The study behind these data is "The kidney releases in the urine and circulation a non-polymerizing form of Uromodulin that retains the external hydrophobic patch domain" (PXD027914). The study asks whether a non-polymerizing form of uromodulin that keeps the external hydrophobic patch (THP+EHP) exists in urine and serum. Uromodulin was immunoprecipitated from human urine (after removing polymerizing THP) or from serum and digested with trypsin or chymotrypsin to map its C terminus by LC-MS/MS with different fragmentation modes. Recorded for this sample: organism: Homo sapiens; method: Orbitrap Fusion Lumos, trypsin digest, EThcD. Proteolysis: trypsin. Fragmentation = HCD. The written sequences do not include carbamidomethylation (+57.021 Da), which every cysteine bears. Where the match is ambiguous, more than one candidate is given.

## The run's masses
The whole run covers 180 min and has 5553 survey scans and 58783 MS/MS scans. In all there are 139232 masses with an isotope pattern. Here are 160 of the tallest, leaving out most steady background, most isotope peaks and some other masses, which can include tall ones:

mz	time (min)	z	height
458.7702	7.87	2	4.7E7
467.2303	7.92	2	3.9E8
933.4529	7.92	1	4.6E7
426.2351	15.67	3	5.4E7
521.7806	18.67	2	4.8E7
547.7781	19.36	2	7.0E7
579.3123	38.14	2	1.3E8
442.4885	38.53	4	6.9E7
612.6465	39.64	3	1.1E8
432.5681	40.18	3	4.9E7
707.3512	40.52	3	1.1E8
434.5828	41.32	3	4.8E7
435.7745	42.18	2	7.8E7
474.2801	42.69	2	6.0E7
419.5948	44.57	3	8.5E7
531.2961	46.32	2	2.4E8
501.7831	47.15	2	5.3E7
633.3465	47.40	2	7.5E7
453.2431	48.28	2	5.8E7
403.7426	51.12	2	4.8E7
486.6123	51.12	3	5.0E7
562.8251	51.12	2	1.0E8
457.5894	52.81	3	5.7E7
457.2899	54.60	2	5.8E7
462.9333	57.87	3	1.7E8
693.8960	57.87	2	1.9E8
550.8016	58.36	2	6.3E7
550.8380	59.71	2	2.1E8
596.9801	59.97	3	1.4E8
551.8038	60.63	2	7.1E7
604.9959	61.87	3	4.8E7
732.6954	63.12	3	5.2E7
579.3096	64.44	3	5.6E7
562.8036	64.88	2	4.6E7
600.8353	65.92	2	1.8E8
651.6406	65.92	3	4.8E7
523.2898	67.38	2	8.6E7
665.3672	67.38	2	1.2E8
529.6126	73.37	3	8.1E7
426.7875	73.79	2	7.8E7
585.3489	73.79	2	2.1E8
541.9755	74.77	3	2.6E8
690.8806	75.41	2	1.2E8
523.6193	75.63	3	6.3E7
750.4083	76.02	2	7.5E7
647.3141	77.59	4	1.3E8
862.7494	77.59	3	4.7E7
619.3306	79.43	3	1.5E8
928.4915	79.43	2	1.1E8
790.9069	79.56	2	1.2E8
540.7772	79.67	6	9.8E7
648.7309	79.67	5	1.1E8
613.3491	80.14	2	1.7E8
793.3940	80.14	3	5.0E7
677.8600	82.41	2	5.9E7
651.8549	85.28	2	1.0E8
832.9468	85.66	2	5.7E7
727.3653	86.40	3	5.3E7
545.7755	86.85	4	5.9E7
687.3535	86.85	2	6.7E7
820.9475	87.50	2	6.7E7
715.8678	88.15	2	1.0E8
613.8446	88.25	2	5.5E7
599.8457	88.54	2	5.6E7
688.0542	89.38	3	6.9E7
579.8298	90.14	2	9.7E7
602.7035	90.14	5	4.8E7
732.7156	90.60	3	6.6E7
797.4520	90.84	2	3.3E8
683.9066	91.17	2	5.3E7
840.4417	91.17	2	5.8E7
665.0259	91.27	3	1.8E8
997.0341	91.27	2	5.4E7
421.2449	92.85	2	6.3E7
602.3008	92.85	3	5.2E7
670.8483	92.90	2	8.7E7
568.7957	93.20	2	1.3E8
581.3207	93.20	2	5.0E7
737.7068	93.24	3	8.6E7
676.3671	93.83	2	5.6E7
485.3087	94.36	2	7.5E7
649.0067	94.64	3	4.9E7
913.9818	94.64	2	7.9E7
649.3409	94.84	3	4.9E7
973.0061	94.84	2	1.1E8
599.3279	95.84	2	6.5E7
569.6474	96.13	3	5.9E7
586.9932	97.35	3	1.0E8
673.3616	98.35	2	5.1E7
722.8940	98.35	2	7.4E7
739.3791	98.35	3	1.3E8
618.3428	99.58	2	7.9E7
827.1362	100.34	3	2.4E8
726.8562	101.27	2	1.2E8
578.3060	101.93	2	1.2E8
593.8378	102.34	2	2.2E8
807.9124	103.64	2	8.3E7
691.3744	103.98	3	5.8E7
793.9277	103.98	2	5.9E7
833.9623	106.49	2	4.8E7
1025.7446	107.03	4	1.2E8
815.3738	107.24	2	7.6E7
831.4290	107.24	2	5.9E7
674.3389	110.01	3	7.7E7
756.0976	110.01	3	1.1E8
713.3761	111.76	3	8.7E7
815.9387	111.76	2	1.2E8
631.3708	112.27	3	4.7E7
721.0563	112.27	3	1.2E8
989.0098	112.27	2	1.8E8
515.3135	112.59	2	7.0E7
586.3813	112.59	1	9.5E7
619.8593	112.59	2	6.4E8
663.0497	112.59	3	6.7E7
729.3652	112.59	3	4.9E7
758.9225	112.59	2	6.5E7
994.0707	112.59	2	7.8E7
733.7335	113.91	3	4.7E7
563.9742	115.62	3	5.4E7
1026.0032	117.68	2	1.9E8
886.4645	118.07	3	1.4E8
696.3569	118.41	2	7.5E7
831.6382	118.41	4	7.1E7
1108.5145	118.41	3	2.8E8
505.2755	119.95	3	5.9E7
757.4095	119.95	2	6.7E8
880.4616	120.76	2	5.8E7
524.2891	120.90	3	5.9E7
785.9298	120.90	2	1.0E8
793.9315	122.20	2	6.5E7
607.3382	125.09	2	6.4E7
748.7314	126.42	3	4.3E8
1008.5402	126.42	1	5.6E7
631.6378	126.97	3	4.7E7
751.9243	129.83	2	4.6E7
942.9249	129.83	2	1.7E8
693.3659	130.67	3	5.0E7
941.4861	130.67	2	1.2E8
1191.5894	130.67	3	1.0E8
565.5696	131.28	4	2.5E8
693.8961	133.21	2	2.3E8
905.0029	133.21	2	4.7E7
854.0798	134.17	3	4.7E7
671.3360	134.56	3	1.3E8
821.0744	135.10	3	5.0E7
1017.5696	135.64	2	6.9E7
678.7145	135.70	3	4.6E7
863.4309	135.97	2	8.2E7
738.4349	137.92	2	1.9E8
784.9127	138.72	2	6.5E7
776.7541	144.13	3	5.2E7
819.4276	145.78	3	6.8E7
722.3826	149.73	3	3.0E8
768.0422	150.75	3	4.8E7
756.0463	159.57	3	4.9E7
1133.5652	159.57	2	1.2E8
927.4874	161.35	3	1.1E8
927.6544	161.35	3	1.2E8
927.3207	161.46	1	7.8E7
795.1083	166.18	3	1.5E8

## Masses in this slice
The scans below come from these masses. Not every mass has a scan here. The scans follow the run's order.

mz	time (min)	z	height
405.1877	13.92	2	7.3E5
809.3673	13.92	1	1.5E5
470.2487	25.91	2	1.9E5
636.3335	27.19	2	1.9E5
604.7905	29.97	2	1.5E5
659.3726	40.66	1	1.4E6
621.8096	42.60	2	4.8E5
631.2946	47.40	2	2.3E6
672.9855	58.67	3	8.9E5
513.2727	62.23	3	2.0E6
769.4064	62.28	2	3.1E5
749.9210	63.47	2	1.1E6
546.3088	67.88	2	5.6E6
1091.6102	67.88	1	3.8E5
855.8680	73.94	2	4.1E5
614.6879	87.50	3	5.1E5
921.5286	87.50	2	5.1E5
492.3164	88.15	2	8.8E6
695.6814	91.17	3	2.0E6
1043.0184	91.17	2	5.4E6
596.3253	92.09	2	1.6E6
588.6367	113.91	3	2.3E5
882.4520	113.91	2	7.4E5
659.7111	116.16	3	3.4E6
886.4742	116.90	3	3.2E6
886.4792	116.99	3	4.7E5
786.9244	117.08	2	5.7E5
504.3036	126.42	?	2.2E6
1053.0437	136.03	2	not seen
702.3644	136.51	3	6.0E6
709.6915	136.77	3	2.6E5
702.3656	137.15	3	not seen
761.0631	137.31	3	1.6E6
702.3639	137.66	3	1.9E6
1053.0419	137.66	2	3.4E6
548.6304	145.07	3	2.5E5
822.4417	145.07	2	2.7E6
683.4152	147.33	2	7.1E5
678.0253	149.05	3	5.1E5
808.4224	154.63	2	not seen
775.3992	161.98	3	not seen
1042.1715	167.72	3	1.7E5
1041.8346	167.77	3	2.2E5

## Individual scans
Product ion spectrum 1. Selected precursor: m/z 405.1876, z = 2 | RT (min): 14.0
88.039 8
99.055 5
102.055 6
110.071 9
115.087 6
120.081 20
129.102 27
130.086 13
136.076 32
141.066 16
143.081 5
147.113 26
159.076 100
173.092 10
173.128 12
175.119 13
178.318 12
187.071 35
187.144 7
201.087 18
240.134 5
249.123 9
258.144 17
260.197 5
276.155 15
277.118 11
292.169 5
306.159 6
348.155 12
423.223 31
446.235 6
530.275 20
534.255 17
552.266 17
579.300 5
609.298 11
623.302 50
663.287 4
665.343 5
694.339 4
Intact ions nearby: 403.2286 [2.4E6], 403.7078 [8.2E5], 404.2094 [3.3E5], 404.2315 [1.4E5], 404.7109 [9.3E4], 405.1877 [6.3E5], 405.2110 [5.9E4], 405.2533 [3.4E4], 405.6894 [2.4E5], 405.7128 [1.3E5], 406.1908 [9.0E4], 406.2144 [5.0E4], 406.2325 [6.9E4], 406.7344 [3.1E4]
Fragment assignments:
y1	147.113
y2	276.155
y3	423.223
y4	552.266
y5	623.302
y6	694.339
b2	187.071
y1-18	129.102
y1-17	130.086
y2-18	258.144
y4-18	534.255
a1	88.039
a2	159.076
internal-AA-28	115.087
internal-AA	143.081
internal-AE-28	173.092
internal-AE	201.087
internal-EF-28	249.123
internal-EF	277.118
internal-AEF	348.155
imm(E)	102.055
imm(F)	120.081
Sequences that fit:
  DAAEFEK - 99%

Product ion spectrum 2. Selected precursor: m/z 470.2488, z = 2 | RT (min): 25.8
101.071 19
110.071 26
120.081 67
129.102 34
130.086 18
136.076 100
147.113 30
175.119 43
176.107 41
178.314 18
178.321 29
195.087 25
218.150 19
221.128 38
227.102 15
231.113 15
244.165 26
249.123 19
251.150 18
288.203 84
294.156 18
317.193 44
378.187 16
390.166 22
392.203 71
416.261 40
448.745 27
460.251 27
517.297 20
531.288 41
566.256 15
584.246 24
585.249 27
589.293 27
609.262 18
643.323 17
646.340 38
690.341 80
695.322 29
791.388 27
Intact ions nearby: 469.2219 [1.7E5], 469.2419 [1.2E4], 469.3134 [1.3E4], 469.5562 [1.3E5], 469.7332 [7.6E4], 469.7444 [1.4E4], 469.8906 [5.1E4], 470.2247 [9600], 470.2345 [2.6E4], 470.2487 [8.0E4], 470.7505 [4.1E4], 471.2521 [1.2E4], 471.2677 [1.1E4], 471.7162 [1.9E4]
Fragment assignments: nothing assigned
Sequences that fit: no reliable match

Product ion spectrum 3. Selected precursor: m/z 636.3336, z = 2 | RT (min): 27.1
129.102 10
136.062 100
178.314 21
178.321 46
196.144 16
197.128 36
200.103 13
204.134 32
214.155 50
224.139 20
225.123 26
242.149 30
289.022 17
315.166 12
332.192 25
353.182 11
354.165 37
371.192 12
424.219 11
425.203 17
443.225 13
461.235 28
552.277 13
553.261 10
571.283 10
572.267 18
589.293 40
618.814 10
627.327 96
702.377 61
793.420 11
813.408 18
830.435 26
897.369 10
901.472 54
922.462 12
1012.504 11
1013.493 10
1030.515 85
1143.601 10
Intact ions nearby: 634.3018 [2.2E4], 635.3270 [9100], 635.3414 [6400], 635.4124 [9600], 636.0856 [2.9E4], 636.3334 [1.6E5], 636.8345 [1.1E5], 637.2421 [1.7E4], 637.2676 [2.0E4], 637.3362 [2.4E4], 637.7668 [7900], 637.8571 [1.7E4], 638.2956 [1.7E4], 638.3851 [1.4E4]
Fragment assignments:
y2	204.134
y3	332.192
y4	461.235
y5	589.293
y6	702.377
y7	830.435
y8	901.472
y9	1030.515
y10	1143.601
b2	242.149
b3	371.192
y1-18	129.102
y3-17	315.166
y4-18	443.225
y5-18	571.283
y5-17	572.267
y7-17	813.408
y9-18	1012.504
y9-17	1013.493
b2-18	224.139
b2-17	225.123
b3-18	353.182
b3-17	354.165
b4-18	424.219
b4-17	425.203
b5-18	552.277
b5-17	553.261
b7-18	793.420
b8-18	922.462
a2	214.155
p-18(2+)	627.327
internal-AQ	200.103
Sequences that fit:
  QLEAQLQEQGK - 99%

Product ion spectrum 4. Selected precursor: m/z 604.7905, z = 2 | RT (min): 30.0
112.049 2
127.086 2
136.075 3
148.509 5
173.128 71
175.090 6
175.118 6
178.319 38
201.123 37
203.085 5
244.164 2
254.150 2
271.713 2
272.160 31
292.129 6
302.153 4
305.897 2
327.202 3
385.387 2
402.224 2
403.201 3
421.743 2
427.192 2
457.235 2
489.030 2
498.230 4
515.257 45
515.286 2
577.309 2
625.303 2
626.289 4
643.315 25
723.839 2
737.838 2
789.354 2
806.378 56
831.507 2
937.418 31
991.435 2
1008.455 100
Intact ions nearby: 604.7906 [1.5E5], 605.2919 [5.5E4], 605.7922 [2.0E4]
Fragment assignments:
y1	175.118
y4	515.257
y5	643.315
y6	806.378
y7	937.418
y8	1008.455
b2	201.123
b3	272.160
b4	403.201
y4-17	498.230
y5-18	625.303
y5-17	626.289
y6-17	789.354
y8-17	991.435
b3-18	254.150
a2	173.128
a3	244.164
internal-AM-28	175.090
internal-AM	203.085
internal-YQ	292.129
internal-VAM	302.153
imm(Y)	136.075
Sequences that fit:
  TVAMYQPNER - 99%

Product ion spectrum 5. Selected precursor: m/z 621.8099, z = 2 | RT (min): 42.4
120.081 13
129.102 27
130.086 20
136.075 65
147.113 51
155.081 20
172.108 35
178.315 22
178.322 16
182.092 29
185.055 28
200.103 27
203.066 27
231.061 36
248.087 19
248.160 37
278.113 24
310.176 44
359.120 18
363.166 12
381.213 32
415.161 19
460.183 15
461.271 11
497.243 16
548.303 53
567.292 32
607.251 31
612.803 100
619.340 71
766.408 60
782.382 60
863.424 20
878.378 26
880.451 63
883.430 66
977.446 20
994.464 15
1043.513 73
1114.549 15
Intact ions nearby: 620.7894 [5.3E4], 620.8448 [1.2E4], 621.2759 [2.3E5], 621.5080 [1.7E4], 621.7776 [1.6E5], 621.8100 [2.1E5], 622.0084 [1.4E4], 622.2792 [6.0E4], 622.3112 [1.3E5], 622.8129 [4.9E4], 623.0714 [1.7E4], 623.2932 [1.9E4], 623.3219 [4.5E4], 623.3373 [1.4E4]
Fragment assignments:
y1	147.113
y2	248.160
y4	461.271
y5	548.303
y6	619.340
y6(2+)	310.176
y7	766.408
y8	880.451
y9	1043.513
y10	1114.549
b2	200.103
b3	363.166
y1-18	129.102
y1-17	130.086
y8-17	863.424
b2-18	182.092
b4-17	460.183
b5-17	607.251
b8-18	878.378
b9-18	977.446
a2	172.108
p-18(2+)	612.803
internal-YN	278.113
imm(F)	120.081
imm(Y)	136.075
Sequences that fit:
  QAYNFASNVTK - 99%

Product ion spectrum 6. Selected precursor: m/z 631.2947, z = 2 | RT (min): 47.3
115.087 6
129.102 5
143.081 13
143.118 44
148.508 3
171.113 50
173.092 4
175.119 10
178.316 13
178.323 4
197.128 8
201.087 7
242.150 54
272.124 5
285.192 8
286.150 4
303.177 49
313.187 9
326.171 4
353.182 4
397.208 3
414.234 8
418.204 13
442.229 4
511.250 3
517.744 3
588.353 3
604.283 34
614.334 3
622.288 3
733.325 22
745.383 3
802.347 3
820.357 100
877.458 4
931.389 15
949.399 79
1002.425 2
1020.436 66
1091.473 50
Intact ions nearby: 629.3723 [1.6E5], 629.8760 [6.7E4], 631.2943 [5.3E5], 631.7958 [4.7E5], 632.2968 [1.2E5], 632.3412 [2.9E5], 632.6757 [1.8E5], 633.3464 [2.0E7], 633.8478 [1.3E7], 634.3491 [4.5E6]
Fragment assignments:
y1	175.119
y2	303.177
y3	418.204
y4	604.283
y5	733.325
y6	820.357
y7	949.399
y8	1020.436
y9	1091.473
b2	171.113
b3	242.150
b4	313.187
b5	442.229
y2-17	286.150
y6-18	802.347
y7-18	931.389
y8-18	1002.425
b6-18	511.250
a2	143.118
a4	285.192
a5	414.234
p-18(2+)	622.288
internal-AA-28	115.087
internal-AA	143.081
internal-AE-28	173.092
internal-AE	201.087
internal-AAE	272.124
Sequences that fit:
  GLAAESEWDQR - 99%

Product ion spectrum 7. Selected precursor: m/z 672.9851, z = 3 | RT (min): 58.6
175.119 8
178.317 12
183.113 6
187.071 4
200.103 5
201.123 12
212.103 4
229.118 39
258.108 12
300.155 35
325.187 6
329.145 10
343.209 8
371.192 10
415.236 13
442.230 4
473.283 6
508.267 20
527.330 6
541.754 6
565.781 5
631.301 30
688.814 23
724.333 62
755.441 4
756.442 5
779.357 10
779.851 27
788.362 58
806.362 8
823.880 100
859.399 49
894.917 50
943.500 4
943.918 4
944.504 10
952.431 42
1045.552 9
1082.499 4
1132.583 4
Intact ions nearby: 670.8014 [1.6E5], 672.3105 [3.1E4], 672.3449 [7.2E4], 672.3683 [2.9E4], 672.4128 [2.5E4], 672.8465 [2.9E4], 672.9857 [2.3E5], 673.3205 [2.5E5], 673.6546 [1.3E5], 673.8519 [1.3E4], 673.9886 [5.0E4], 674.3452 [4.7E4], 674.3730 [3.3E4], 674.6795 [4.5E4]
Fragment assignments:
y1	175.119
y4	473.283
y7(2+)	415.236
y9(2+)	508.267
y10(2+)	565.781
y11(2+)	631.301
y12(2+)	688.814
y13(2+)	724.333
y14(2+)	788.362
y15(2+)	823.880
y16(2+)	859.399
y17(2+)	894.917
y18(2+)	952.431
b2	229.118
b3	300.155
b4	371.192
b5	442.230
y14-18(2+)	779.357
y14-17(2+)	779.851
y18-17(2+)	943.918
a2	201.123
internal-DA	187.071
internal-AQ	200.103
internal-DAA	258.108
internal-DAAA	329.145
Sequences that fit:
  LDAAAQADMDADRAELNAR - 99%

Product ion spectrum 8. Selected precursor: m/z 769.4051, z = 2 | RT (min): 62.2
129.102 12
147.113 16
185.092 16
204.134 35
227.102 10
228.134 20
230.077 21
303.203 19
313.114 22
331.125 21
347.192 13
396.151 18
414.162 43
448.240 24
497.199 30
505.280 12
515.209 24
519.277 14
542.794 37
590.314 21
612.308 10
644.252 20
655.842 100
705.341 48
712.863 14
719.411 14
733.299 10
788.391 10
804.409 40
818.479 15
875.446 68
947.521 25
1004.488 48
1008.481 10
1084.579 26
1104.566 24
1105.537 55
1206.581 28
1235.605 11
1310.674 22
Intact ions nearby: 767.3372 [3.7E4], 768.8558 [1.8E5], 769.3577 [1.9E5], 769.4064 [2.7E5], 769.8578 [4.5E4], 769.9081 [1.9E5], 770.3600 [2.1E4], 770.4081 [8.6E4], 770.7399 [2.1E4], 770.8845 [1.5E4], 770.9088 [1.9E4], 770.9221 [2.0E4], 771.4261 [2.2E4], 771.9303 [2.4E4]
Fragment assignments:
y1	147.113
y2	204.134
y3	303.203
y5	505.280
y7	719.411
y8	818.479
y9	947.521
y10	1084.579
y10(2+)	542.794
y12	1310.674
y12(2+)	655.842
y13(2+)	712.863
b2	228.134
b10	1104.566
b11	1235.605
y1-18	129.102
internal-EHE	396.151
Sequences that fit:
  LNPEHEVTIAMVGK - 99%

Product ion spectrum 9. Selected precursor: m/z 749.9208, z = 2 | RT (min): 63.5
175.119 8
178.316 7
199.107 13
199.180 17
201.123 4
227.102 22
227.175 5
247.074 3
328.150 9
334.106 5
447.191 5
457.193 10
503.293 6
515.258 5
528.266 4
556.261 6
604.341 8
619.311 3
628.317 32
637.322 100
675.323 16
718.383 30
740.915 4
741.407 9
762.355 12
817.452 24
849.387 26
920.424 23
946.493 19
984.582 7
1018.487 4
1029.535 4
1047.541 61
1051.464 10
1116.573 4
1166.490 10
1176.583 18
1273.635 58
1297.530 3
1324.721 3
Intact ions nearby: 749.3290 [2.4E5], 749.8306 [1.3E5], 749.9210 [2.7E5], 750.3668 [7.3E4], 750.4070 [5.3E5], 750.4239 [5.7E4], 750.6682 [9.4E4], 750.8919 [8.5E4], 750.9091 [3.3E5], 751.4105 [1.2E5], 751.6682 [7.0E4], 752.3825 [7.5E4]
Fragment assignments: nothing assigned
Sequences that fit: no confident match
Seems to contain ions of: LIPETEVNTSLQR (2+), giving y1 175.119, b2 227.175, y4 503.293, y5 604.341, y6 718.383, y7 817.452, y8 946.493, y9 1047.541, y10 1176.583, y11 1273.635

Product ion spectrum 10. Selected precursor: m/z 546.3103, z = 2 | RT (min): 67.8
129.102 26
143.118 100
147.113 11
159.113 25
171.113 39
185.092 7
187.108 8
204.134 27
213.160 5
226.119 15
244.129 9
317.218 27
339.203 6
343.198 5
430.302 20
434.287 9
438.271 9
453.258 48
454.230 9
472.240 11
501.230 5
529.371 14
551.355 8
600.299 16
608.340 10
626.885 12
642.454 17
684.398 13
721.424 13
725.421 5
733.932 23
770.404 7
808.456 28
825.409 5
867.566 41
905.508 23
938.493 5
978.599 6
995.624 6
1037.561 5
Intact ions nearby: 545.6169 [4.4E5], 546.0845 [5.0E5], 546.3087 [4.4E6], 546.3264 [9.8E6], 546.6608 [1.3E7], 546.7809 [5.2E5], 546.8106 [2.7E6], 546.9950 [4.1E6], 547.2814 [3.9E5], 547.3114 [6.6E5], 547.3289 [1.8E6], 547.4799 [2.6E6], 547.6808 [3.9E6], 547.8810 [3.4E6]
Fragment assignments:
y1	147.113
y5	608.340
y6	721.424
y7	808.456
y8	905.508
y8(2+)	453.258
b2	187.108
y1-18	129.102
a2	159.113
Sequences that fit:
  SVPSIYNALK - 99%

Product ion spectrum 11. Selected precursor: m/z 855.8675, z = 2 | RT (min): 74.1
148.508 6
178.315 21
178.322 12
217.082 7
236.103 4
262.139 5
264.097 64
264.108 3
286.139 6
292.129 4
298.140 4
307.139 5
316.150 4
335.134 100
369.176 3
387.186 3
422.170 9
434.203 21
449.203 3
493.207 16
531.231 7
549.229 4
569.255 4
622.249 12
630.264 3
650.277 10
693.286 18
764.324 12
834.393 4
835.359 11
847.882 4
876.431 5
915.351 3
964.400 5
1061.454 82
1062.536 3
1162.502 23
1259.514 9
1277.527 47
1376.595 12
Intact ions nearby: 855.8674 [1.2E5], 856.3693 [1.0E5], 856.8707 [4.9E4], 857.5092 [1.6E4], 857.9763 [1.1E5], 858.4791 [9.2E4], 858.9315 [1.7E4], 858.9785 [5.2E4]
Fragment assignments:
y2	262.139
y3	422.170
y4	493.207
y5	622.249
y6	693.286
y7	764.324
y8	835.359
y9	964.400
y10	1061.454
y10(2+)	531.231
y11	1162.502
y12	1277.527
y13	1376.595
b2	264.097
b3	335.134
b4	434.203
b5	549.229
b6	650.277
y12-18	1259.514
y12-18(2+)	630.264
a2	236.103
a3	307.139
internal-DT	217.082
internal-AVD	286.139
internal-PEA	298.140
internal-VDT	316.150
internal-PEAA	369.176
internal-AVDT	387.186
internal-YAVD	449.203
internal-PEAAAE	569.255
Sequences that fit:
  (carb)-GYAVDTPEAAAEACDK - 85%
  another sequence or form - 15%

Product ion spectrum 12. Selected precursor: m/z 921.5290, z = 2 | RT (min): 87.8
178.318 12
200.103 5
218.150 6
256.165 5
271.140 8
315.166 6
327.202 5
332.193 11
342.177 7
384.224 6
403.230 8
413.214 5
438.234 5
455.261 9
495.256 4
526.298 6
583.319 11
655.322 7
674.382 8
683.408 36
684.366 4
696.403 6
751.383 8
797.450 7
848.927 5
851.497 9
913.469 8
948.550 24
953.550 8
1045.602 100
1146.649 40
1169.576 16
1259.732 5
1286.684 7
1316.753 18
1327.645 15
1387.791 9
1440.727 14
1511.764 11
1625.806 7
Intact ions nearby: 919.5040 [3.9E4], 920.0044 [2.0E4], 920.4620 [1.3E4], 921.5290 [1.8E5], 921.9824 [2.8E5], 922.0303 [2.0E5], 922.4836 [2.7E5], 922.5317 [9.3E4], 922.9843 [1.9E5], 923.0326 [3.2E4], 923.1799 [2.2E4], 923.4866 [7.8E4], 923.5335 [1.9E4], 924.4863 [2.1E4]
Fragment assignments:
y7	683.408
y9	851.497
y10	948.550
y11	1045.602
y12	1146.649
y13	1259.732
y14	1316.753
y15	1387.791
b2	200.103
b3	271.140
b4	342.177
b5	455.261
b6	526.298
b7	583.319
b8	696.403
b9	797.450
b5-17	438.234
internal-AAL	256.165
internal-AALA	327.202
internal-QAAL	384.224
Sequences that fit:
  AQAALAGITPPPAPPVAATK - 99%
Looks chimeric with: ILDQEIRDADSALANAK (2+), giving y2 218.150, y3 332.193, y4 403.230, y7 674.382, b10 1169.576, b12 1327.645, b13 1440.727, b14 1511.764, b15 1625.806

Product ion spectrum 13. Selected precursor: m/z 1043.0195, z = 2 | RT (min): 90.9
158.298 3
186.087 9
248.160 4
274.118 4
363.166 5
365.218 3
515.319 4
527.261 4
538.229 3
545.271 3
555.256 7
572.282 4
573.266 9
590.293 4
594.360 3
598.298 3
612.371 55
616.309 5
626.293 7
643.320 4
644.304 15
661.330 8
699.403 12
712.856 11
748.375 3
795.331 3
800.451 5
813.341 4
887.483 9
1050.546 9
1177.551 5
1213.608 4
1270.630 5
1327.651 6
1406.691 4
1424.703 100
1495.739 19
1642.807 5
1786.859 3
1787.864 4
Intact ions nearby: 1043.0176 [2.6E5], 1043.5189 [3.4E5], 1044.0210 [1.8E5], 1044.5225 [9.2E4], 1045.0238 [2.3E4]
Fragment assignments:
y2	248.160
y5	515.319
y6	612.371
y7	699.403
y8	800.451
y9	887.483
y10	1050.546
y11	1213.608
y12	1270.630
y13	1327.651
y14	1424.703
y14(2+)	712.856
y15	1495.739
y15(2+)	748.375
y16	1642.807
y18	1786.859
b2	186.087
b6	590.293
b7	661.330
y6-18	594.360
y11-18(2+)	598.298
y14-18	1406.691
b6-18	572.282
b6-17	573.266
b7-18	643.320
b7-17	644.304
internal-GSFA	363.166
internal-PPAV	365.218
internal-PGGYY	538.229
y18+i	1787.864
Sequences that fit:
  ANIGSFAPGGYYSTSPPAVTK - 99%

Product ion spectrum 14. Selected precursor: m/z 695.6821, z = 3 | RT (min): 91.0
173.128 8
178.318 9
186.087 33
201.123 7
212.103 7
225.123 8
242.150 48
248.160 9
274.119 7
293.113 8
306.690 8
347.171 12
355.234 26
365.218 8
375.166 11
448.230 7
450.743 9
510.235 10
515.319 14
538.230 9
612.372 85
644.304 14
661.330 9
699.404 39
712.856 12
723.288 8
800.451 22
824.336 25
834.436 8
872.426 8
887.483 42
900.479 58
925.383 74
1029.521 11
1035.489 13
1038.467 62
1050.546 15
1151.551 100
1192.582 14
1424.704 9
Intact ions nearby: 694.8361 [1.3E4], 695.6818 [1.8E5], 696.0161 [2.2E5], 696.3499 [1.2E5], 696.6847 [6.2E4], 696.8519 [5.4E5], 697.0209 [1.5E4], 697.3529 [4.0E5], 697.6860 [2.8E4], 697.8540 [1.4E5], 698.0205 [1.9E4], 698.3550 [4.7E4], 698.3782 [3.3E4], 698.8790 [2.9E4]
The same neutral mass as scan 13, at another charge and at about the same time. Shared peaks include that scan's y5, y6, y7, y8, y9, y10, y14 and y14(2+).
Fragment assignments:
y2	248.160
y5	515.319
y6	612.372
y6(2+)	306.690
y7	699.404
y8	800.451
y9	887.483
y10	1050.546
y14	1424.704
y14(2+)	712.856
b2	186.087
b7	661.330
b10	872.426
b11	1035.489
y4-17(2+)	201.123
b7-17	644.304
internal-PGG	212.103
internal-PPAV	365.218
internal-PGGY	375.166
internal-PGGYY	538.230
Sequences that fit:
  ANIGSFAPGGYYSTSPPAVTK - 99%

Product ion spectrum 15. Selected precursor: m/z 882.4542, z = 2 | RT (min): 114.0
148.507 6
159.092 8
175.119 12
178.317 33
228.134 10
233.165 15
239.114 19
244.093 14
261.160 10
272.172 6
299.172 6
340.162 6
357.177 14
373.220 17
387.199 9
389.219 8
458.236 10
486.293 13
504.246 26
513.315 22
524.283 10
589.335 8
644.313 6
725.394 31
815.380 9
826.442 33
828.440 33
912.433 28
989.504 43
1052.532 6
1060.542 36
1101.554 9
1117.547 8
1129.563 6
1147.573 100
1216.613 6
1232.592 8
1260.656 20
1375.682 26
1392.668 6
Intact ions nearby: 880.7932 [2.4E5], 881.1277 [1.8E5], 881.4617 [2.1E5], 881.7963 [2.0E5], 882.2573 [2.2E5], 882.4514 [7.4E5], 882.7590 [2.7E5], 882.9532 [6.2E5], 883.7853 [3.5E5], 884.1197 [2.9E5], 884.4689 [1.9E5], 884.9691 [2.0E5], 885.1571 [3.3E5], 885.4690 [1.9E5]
Fragment assignments:
y1	175.119
y2	272.172
y5	513.315
y7	725.394
y8	826.442
y9	989.504
y10	1060.542
y11	1147.573
y12	1260.656
y13	1375.682
b2	261.160
b3	389.219
b4	504.246
y11-18	1129.563
a2	233.165
internal-QD	244.093
internal-LQD	357.177
Sequences that fit:
  FLQDISAYTPDAGLPR - 99%
Looks chimeric with: INAELSTAEIKELMTNQNASPELK (3+), giving b2 228.134, b3 299.172, y4 486.293, y10 1101.554, y11 1232.592

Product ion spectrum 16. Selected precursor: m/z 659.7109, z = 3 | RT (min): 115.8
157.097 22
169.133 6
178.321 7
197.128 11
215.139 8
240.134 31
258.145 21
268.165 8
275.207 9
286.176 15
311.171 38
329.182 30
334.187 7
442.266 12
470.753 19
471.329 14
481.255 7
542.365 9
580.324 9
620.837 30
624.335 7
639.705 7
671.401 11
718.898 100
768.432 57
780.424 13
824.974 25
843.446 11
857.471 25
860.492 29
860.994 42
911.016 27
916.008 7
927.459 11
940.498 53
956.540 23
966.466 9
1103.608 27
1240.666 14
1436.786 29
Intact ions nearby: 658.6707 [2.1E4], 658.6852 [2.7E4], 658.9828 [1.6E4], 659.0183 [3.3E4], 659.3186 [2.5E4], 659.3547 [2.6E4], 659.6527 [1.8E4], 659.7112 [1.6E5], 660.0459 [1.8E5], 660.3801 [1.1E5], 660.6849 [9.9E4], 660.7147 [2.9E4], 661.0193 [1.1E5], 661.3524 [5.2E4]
Fragment assignments:
y2	275.207
y4	471.329
y5	542.365
y8	857.471
y9	956.540
y10	1103.608
y11	1240.666
y11(2+)	620.837
y13	1436.786
y13(2+)	718.898
y14(2+)	768.432
y15(2+)	824.974
y16(2+)	860.492
y17(2+)	911.016
b1	157.097
b2	258.145
b3	329.182
b4	442.266
b17(2+)	916.008
b2-18	240.134
b3-18	311.171
internal-VP-28	169.133
internal-VP	197.128
internal-APV	268.165
internal-TAI	286.176
internal-PVH	334.187
internal-PVHF	481.255
internal-PVHFV	580.324
y16(2+)+i	860.994
Sequences that fit:
  (carb)-LTAIVPVHFVGEEAPVKK - 80%
  another sequence or form - 20%

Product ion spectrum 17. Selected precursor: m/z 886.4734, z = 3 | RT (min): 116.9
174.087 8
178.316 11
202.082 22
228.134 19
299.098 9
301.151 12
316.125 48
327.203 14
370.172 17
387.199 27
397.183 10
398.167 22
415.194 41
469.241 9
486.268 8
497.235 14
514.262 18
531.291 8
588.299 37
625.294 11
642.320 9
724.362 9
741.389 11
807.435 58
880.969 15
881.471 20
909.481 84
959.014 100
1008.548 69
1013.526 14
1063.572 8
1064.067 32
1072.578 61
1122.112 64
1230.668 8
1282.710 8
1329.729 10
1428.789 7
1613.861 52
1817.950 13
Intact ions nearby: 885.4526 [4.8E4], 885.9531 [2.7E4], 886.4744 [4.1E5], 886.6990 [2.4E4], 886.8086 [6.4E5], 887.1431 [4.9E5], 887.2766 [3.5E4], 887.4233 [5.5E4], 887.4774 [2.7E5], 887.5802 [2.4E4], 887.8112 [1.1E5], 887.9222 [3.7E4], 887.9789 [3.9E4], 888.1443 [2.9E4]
Fragment assignments:
y5	588.299
y9	1013.526
y11	1282.710
y14	1613.861
y14(2+)	807.435
y15(2+)	880.969
y16	1817.950
y16(2+)	909.481
y17(2+)	959.014
y18(2+)	1008.548
y19(2+)	1072.578
y20(2+)	1122.112
b2	202.082
b4	316.125
b5	415.194
b6	514.262
b7	642.320
b8	741.389
y19-18(2+)	1063.572
y19-17(2+)	1064.067
b4-17	299.098
b5-18	397.183
b5-17	398.167
b6-17	497.235
b7-17	625.294
b8-17	724.362
a2	174.087
a5	387.199
a6	486.268
internal-VQ	228.134
internal-SGGV	301.151
internal-VVQ	327.203
y15(2+)+i	881.471
Sequences that fit:
  NSGGVVQVVGFPAYLRPLSQPTQDK - 75%
  NSGGVVQVVGFPAYIRPLSQPTQDK - 25%

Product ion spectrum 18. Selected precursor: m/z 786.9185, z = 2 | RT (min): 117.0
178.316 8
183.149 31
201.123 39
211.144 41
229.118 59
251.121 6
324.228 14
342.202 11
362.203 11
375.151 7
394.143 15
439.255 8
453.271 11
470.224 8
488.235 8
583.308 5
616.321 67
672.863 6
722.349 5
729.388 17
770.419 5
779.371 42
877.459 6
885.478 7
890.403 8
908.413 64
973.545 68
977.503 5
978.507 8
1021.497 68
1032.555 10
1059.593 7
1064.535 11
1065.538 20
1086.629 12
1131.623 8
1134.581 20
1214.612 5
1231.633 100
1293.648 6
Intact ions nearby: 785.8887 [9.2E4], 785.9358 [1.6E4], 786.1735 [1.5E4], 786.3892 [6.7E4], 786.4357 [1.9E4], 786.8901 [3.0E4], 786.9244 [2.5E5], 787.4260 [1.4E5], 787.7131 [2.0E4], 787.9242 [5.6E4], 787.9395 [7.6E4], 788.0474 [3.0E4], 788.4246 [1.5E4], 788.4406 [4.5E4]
Fragment assignments:
y3	362.203
y6	722.349
y7	779.371
y8	908.413
y9	1021.497
y10	1134.581
y11	1231.633
y11(2+)	616.321
y12(2+)	672.863
b2	229.118
b3	342.202
b4	439.255
y8-18	890.403
y11-17	1214.612
a2	201.123
internal-LP-28	183.149
internal-LP	211.144
internal-LLP	324.228
internal-PLIE	453.271
Sequences that fit:
  DLLPLIEGCTVNTK - 99%
Looks chimeric with: MFDISTFPTADAVR (2+), giving b3 394.143, y7 729.388, y9 977.503, y10 1064.535

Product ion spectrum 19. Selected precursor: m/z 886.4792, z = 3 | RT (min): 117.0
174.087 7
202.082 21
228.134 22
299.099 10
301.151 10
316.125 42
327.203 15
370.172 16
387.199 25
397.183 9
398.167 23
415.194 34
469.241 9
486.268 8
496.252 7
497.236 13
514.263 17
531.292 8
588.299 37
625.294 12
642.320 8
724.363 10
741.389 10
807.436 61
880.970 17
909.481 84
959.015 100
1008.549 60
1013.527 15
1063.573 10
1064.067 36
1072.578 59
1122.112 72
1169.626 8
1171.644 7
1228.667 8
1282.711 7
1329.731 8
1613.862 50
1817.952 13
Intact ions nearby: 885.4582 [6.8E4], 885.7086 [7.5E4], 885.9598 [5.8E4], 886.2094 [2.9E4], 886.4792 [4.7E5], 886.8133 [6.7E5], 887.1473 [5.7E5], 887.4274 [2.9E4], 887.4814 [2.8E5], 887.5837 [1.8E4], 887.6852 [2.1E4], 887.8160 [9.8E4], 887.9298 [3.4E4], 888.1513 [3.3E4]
Fragment assignments:
y5	588.299
y9	1013.527
y10	1169.626
y11	1282.711
y14	1613.862
y14(2+)	807.436
y15(2+)	880.970
y16	1817.952
y16(2+)	909.481
y17(2+)	959.015
y18(2+)	1008.549
y19(2+)	1072.578
y20(2+)	1122.112
y21(2+)	1171.644
y23(2+)	1228.667
b2	202.082
b4	316.125
b5	415.194
b6	514.263
b7	642.320
b8	741.389
y19-18(2+)	1063.573
y19-17(2+)	1064.067
b4-17	299.099
b5-18	397.183
b5-17	398.167
b6-18	496.252
b6-17	497.236
b7-17	625.294
b8-17	724.363
a2	174.087
a5	387.199
a6	486.268
internal-VQ	228.134
internal-SGGV	301.151
internal-VVQ	327.203
Sequences that fit:
  NSGGVVQVVGFPAYLRPLSQPTQDK - 70%
  NSGGVVQVVGFPAYIRPLSQPTQDK - 20%

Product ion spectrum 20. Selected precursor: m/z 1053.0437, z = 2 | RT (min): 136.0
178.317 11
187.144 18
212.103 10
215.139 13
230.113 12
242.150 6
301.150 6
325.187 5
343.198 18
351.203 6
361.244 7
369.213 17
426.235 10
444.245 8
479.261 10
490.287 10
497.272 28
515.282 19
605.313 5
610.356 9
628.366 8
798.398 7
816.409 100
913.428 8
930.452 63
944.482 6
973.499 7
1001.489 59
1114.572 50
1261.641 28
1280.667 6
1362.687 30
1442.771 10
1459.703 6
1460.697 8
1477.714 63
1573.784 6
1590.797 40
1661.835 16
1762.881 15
Fragment assignments:
y3	361.244
y4	490.287
y5	605.313
y7	816.409
y8	930.452
y9	1001.489
y10	1114.572
y11	1261.641
y12	1362.687
y13	1477.714
y14	1590.797
y15	1661.835
y16	1762.881
b2	215.139
b3	343.198
b4	444.245
b5	515.282
b6	628.366
y7-18	798.398
y8-17	913.428
y13-18	1459.703
y13-17	1460.697
y14-17	1573.784
b3-18	325.187
b4-18	426.235
b5-18	497.272
b6-18	610.356
b9-18	973.499
a2	187.144
internal-NP	212.103
internal-QT	230.113
internal-LQ	242.150
internal-QTA	301.150
Sequences that fit:
  TLQTAIDTFLANPNDETLK - 99%

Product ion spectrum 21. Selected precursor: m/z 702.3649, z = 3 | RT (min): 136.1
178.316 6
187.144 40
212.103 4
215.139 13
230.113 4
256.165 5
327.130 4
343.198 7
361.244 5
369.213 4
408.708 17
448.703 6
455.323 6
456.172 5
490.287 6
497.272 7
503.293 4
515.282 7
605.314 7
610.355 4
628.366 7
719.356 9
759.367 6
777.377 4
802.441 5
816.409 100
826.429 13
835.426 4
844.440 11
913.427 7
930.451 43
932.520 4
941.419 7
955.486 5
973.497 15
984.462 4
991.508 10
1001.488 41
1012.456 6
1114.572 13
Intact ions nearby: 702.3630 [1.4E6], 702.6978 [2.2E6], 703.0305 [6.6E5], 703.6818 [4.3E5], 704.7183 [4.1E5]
Same neutral mass as scan 20, in a different charge state and at about the same time. The peaks in common include scan 20's b6, y3, y4, y5, y7, y8, y9 and y10.
Fragment assignments:
y3	361.244
y4	490.287
y5	605.314
y6	719.356
y7	816.409
y7(2+)	408.708
y8	930.451
y9	1001.488
y10	1114.572
b2	215.139
b3	343.198
b5	515.282
b6	628.366
b8	844.440
b9	991.508
y8-17	913.427
y9-17	984.462
b5-18	497.272
b6-18	610.355
b8-18	826.429
b9-18	973.497
a2	187.144
internal-NP	212.103
internal-QT	230.113
internal-PND	327.130
internal-PNDE	456.172
Sequences that fit:
  TLQTAIDTFLANPNDETLK - 99%

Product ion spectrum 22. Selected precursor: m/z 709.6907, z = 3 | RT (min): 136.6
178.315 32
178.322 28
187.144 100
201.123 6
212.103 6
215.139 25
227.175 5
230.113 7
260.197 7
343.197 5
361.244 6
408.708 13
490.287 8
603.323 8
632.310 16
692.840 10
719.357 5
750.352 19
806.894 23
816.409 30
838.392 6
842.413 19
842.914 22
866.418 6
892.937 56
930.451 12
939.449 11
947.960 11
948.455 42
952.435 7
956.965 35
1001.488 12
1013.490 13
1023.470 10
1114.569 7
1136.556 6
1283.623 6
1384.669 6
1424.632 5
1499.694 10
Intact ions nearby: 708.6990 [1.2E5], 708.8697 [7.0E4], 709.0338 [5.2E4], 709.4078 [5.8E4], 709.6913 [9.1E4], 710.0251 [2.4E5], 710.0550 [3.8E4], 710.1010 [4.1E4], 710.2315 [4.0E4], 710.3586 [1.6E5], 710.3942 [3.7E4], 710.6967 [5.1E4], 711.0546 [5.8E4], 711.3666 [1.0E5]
Fragment assignments: nothing assigned
Sequences that fit: unidentified

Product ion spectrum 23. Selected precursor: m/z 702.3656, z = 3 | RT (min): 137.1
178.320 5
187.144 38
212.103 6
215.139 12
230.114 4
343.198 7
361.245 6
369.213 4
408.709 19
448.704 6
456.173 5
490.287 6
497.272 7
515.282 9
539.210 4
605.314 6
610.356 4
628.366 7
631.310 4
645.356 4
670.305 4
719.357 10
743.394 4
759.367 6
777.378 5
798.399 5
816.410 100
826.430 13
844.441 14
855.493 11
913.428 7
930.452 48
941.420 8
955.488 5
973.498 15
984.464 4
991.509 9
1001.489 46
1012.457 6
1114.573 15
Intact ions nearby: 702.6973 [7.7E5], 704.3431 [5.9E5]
Same precursor as scan 21. Recurring here: that scan's y4, y5, y6, y7, y7(2+), y8, y9 and y10.
Fragment assignments:
y3	361.245
y4	490.287
y5	605.314
y6	719.357
y7	816.410
y7(2+)	408.709
y8	930.452
y9	1001.489
y10	1114.573
b2	215.139
b3	343.198
b5	515.282
b6	628.366
b7	743.394
b8	844.441
b9	991.509
y7-18	798.399
y8-17	913.428
y9-17	984.464
b5-18	497.272
b6-18	610.356
b8-18	826.430
b9-18	973.498
a2	187.144
internal-NP	212.103
internal-QT	230.114
internal-PNDE	456.173
internal-PNDETL	670.305
Sequences that fit:
  TLQTAIDTFLANPNDETLK - 99%

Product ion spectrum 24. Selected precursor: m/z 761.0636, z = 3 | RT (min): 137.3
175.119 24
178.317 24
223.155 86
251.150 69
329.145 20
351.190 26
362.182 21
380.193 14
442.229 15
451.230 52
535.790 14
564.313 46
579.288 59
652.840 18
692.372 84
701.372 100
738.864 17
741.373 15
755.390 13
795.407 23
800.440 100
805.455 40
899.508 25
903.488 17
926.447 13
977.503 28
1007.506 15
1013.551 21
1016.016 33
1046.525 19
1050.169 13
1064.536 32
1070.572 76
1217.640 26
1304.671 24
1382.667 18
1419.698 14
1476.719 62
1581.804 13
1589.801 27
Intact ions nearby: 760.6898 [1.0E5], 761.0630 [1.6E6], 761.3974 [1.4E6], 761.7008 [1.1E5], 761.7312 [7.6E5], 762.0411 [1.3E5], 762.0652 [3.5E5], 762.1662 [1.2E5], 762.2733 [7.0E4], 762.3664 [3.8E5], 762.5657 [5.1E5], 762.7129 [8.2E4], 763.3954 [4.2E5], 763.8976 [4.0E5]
Fragment assignments:
y1	175.119
y4	564.313
y5	701.372
y5(2+)	351.190
y6	800.440
y7	899.508
y8	1013.551
y9	1070.572
y9(2+)	535.790
y10	1217.640
y11	1304.671
y11(2+)	652.840
y12	1419.698
y13	1476.719
y13(2+)	738.864
y14	1589.801
y14(2+)	795.407
y18(2+)	1016.016
b2	251.150
b3	380.193
b4	451.230
b5	579.288
b6	692.372
b7	805.455
b9	977.503
b10	1064.536
b13	1382.667
b14(2+)	741.373
y18-17(2+)	1007.506
b3-18	362.182
b10-18	1046.525
a2	223.155
p-17(3+)	755.390
internal-EAQ	329.145
internal-IEAQ	442.229
Sequences that fit:
  HIEAQILGDSFGNVVHLFER - 99%

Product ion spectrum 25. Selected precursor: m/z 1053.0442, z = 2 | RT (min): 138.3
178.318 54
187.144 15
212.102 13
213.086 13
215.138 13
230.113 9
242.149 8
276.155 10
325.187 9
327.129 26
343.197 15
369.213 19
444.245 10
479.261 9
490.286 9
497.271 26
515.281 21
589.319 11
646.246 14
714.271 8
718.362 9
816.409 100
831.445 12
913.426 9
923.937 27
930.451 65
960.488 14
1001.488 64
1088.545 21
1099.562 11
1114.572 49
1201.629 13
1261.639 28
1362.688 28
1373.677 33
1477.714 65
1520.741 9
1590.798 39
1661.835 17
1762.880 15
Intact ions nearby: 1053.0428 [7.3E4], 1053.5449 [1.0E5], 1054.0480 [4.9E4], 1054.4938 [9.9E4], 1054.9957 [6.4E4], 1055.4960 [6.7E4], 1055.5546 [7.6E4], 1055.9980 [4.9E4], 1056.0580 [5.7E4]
Same neutral mass as scan 21, in a different charge state, but 2 min later. Shared peaks include that scan's b2, b3, b5, y4, y7, y8, y9 and y10.
Fragment assignments:
y4	490.286
y7	816.409
y8	930.451
y9	1001.488
y10	1114.572
y11	1261.639
y12	1362.688
y13	1477.714
y14	1590.798
y15	1661.835
y16	1762.880
b2	215.138
b3	343.197
b4	444.245
b5	515.281
y8-17	913.426
b3-18	325.187
b5-18	497.271
a2	187.144
internal-NP	212.102
internal-QT	230.113
internal-LQ	242.149
internal-PND	327.129
Sequences that fit:
  TLQTAIDTFLANPNDETLK - 99%

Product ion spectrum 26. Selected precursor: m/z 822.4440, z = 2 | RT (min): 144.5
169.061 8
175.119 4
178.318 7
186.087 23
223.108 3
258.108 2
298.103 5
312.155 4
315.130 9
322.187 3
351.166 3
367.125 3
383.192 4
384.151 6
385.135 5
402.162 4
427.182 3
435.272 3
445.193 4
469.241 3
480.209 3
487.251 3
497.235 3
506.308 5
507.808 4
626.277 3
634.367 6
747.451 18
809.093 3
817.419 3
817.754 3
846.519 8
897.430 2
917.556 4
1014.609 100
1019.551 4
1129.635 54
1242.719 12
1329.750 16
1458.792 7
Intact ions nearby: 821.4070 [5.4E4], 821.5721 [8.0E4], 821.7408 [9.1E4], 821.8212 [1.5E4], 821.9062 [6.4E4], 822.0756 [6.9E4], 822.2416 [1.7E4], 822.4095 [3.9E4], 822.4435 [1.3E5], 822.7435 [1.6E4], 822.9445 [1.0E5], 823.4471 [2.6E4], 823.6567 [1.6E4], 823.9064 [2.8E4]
Fragment assignments:
y1	175.119
y2	322.187
y3	435.272
y4	506.308
y5	634.367
y6	747.451
y7	846.519
y8	917.556
y9	1014.609
y9(2+)	507.808
y10	1129.635
y11	1242.719
y12	1329.750
y13	1458.792
b2	186.087
b3	315.130
b4	402.162
b9	897.430
b2-17	169.061
b3-17	298.103
b4-18	384.151
b4-17	385.135
b5-18	497.235
internal-QE	258.108
internal-DPAV	383.192
internal-ESID	445.193
Sequences that fit:
  GQESIDPAVLQALFR - 99%

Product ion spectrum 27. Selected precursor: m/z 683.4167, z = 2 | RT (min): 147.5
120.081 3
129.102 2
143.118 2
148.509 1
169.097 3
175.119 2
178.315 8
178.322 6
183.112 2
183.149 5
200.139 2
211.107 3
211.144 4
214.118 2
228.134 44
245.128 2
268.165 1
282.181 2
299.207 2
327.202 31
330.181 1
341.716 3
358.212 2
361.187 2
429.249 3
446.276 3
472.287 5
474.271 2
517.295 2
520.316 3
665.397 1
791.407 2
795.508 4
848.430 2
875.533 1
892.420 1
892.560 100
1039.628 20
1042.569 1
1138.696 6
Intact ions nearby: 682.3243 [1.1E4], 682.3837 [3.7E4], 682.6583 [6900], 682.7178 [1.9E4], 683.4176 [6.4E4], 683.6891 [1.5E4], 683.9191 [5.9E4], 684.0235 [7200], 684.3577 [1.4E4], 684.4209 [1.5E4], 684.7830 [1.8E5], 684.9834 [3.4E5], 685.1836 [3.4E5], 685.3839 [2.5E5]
Fragment assignments:
y1	175.119
y4	472.287
y6(2+)	341.716
y7	795.508
y8	892.560
y9	1039.628
y9(2+)	520.316
y10	1138.696
b2	228.134
b3	327.202
b4	474.271
y3-17	358.212
y6-17	665.397
y8-17	875.533
b2-17	211.107
a2	200.139
a3	299.207
a4	446.276
internal-PI-28	183.149
internal-PI	211.144
internal-NV	214.118
internal-FP	245.128
internal-NVF	361.187
imm(F)	120.081
Sequences that fit:
  LNVFPIPLPSLR - 99%

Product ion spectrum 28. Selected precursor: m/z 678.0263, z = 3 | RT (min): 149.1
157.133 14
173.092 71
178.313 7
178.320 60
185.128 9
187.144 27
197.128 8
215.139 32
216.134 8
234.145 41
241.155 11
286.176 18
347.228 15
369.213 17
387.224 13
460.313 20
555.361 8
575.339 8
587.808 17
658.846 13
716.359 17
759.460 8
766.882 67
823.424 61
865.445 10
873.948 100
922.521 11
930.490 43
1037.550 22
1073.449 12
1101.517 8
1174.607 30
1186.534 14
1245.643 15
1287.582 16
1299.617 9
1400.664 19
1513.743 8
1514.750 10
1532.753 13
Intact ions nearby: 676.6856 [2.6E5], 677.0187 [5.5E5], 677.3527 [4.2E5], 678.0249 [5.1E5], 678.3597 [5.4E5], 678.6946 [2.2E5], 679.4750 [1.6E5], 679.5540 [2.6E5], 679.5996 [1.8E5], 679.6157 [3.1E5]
Fragment assignments:
y2	234.145
y3	347.228
y4	460.313
y5	575.339
y7	759.460
y8	922.521
y9	1037.550
y10	1174.607
y10(2+)	587.808
y11	1245.643
y12(2+)	658.846
y13(2+)	716.359
y14	1532.753
y14(2+)	766.882
y15(2+)	823.424
y16(2+)	873.948
y17(2+)	930.490
b2	173.092
b3	286.176
b4	387.224
y2-18	216.134
y14-18	1514.750
b4-18	369.213
internal-AI-28	157.133
internal-AI	185.128
internal-IT-28	187.144
internal-IT-18	197.128
internal-IT	215.139
Sequences that fit:
  TAITITDAAHDYLADLLSK - 99%

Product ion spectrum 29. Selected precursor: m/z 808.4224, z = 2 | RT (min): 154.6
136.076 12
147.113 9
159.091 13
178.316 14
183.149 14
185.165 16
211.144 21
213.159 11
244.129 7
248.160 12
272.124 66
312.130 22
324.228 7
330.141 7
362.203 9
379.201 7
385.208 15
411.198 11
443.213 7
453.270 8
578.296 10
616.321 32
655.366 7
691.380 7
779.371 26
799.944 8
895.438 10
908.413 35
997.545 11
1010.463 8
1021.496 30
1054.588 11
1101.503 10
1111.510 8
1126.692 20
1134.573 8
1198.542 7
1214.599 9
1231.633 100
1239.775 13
Against scan 18, this peptide measures about 43.01 Da heavier. Recurring here: that scan's y3, y7, y8, y9, y10, y11 and y11(2+). Shifted by that mass: scan 18's b2 to 272.124, b3 to 385.208.
Fragment assignments:
y1	147.113
y2	248.160
y3	362.203
y7	779.371
y8	908.413
y9	1021.496
y10	1134.573
y11	1231.633
y11(2+)	616.321
b2	272.124
b3	385.208
y11-17	1214.599
a2	244.129
internal-LP-28	183.149
internal-LP	211.144
internal-LLP	324.228
internal-PLIE	453.270
Sequences that fit:
  (carb)-DLLPLIEGCTVNTK - 85%
  another sequence or form - 15%

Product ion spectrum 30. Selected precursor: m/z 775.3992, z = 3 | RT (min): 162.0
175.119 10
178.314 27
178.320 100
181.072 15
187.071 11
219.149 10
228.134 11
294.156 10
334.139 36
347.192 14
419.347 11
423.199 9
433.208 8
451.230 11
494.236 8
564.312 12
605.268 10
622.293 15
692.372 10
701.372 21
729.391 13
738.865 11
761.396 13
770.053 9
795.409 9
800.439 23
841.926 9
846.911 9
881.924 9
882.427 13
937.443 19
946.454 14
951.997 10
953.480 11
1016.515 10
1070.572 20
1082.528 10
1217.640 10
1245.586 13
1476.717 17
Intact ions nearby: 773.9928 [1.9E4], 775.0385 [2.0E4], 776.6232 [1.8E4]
Against scan 24, this peptide measures about 43.01 Da heavier. Recurring here: that scan's y4, y5, y6, y9, y10, y13, y13(2+) and y14(2+). Shifted by that mass: scan 24's b2 to 294.156, b3 to 423.199, b4 to 494.236, b5 to 622.293.
Fragment assignments:
y1	175.119
y3	451.230
y4	564.312
y5	701.372
y6	800.439
y9	1070.572
y10	1217.640
y13	1476.717
y13(2+)	738.865
y14(2+)	795.409
b1	181.072
b2	294.156
b3	423.199
b4	494.236
b5	622.293
b5-17	605.268
Sequences that fit:
  (carb)-HIEAQILGDSFGNVVHLFER - 90%

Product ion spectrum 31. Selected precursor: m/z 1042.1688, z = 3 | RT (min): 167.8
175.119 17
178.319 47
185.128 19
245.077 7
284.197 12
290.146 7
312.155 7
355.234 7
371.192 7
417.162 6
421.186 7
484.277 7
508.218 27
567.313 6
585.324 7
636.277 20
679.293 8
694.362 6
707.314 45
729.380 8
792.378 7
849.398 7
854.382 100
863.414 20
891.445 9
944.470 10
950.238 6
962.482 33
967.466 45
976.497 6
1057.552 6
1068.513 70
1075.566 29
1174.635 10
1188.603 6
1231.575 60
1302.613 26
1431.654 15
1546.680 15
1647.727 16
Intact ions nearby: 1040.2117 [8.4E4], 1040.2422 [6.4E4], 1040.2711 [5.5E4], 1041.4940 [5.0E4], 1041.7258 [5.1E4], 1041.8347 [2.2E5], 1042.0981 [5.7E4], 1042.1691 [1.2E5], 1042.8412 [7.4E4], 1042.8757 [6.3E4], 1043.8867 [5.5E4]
Fragment assignments:
y1	175.119
y2	290.146
y3	421.186
y4	508.218
y5	636.277
y6	707.314
y7	854.382
y8	967.466
y9	1068.513
y10	1231.575
y11	1302.613
y12	1431.654
y13	1546.680
y14	1647.727
b2	185.128
b3	284.197
b4	355.234
b5	484.277
b6	585.324
b8	863.414
b9	962.482
b10	1075.566
b11	1174.635
b6-18	567.313
b9-18	944.470
b10-18	1057.552
internal-DE	245.077
internal-AVAE	371.192
internal-ATDE	417.162
Sequences that fit:
  IAVAETYDVIVETATDEAYTIFAQSMDR selected as M+2 - 99%

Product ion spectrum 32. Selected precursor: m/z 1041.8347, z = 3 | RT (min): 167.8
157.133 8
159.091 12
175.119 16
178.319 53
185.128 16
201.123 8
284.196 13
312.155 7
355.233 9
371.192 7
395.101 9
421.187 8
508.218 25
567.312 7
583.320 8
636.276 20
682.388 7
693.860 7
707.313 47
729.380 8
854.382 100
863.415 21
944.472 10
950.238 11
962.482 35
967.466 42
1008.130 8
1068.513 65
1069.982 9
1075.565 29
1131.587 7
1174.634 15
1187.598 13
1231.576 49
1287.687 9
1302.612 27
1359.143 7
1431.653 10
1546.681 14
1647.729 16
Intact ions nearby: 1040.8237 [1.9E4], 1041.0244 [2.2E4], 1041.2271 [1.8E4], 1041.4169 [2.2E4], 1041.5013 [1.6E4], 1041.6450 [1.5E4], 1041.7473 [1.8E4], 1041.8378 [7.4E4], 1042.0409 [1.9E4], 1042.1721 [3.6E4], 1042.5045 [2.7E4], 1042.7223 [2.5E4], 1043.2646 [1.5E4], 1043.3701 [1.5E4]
Fragment assignments:
y1	175.119
y3	421.187
y4	508.218
y5	636.276
y6	707.313
y7	854.382
y8	967.466
y9	1068.513
y10	1231.576
y11	1302.612
y12	1431.653
y13	1546.681
y14	1647.729
b2	185.128
b3	284.196
b4	355.233
b8	863.415
b9	962.482
b10	1075.565
b11	1174.634
b6-18	567.312
b9-18	944.472
a2	157.133
internal-AVAE	371.192
Sequences that fit:
  IAVAETYDVIVETATDEAYTIFAQSMDR selected as M+1 - 99%

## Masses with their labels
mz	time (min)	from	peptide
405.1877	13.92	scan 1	DAAEFEK
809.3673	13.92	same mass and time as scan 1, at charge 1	DAAEFEK
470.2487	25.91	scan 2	unknown
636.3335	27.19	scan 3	QLEAQLQEQGK
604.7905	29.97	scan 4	TVAMYQPNER
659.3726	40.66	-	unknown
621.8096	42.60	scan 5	QAYNFASNVTK
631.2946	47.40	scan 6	GLAAESEWDQR
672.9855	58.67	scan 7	LDAAAQADMDADRAELNAR
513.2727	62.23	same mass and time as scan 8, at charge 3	LNPEHEVTIAMVGK
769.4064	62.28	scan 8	LNPEHEVTIAMVGK
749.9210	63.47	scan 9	unknown
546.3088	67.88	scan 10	SVPSIYNALK
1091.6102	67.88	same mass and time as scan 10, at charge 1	SVPSIYNALK
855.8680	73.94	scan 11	(carb)-GYAVDTPEAAAEACDK
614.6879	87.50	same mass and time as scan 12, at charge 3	AQAALAGITPPPAPPVAATK
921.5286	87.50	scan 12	AQAALAGITPPPAPPVAATK
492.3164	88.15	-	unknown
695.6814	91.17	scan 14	ANIGSFAPGGYYSTSPPAVTK
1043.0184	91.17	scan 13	ANIGSFAPGGYYSTSPPAVTK
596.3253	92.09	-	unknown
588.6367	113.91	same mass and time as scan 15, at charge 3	FLQDISAYTPDAGLPR
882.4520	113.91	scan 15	FLQDISAYTPDAGLPR
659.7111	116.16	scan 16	(carb)-LTAIVPVHFVGEEAPVKK (uncertain)
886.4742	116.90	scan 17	NSGGVVQVVGFPAYLRPLSQPTQDK (I or L uncertain)
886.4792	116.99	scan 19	NSGGVVQVVGFPAYLRPLSQPTQDK (I or L uncertain)
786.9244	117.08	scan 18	DLLPLIEGCTVNTK
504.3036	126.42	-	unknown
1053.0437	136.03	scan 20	TLQTAIDTFLANPNDETLK
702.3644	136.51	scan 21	TLQTAIDTFLANPNDETLK
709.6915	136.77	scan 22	unknown
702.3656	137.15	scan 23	TLQTAIDTFLANPNDETLK
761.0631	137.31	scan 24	HIEAQILGDSFGNVVHLFER
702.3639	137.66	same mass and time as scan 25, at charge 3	TLQTAIDTFLANPNDETLK
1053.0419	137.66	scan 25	TLQTAIDTFLANPNDETLK
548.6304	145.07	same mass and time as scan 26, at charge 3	GQESIDPAVLQALFR
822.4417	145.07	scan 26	GQESIDPAVLQALFR
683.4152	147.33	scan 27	LNVFPIPLPSLR
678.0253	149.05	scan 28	TAITITDAAHDYLADLLSK
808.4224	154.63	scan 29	(carb)-DLLPLIEGCTVNTK
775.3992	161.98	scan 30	(carb)-HIEAQILGDSFGNVVHLFER
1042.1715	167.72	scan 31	IAVAETYDVIVETATDEAYTIFAQSMDR selected as M+2
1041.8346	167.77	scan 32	IAVAETYDVIVETATDEAYTIFAQSMDR selected as M+1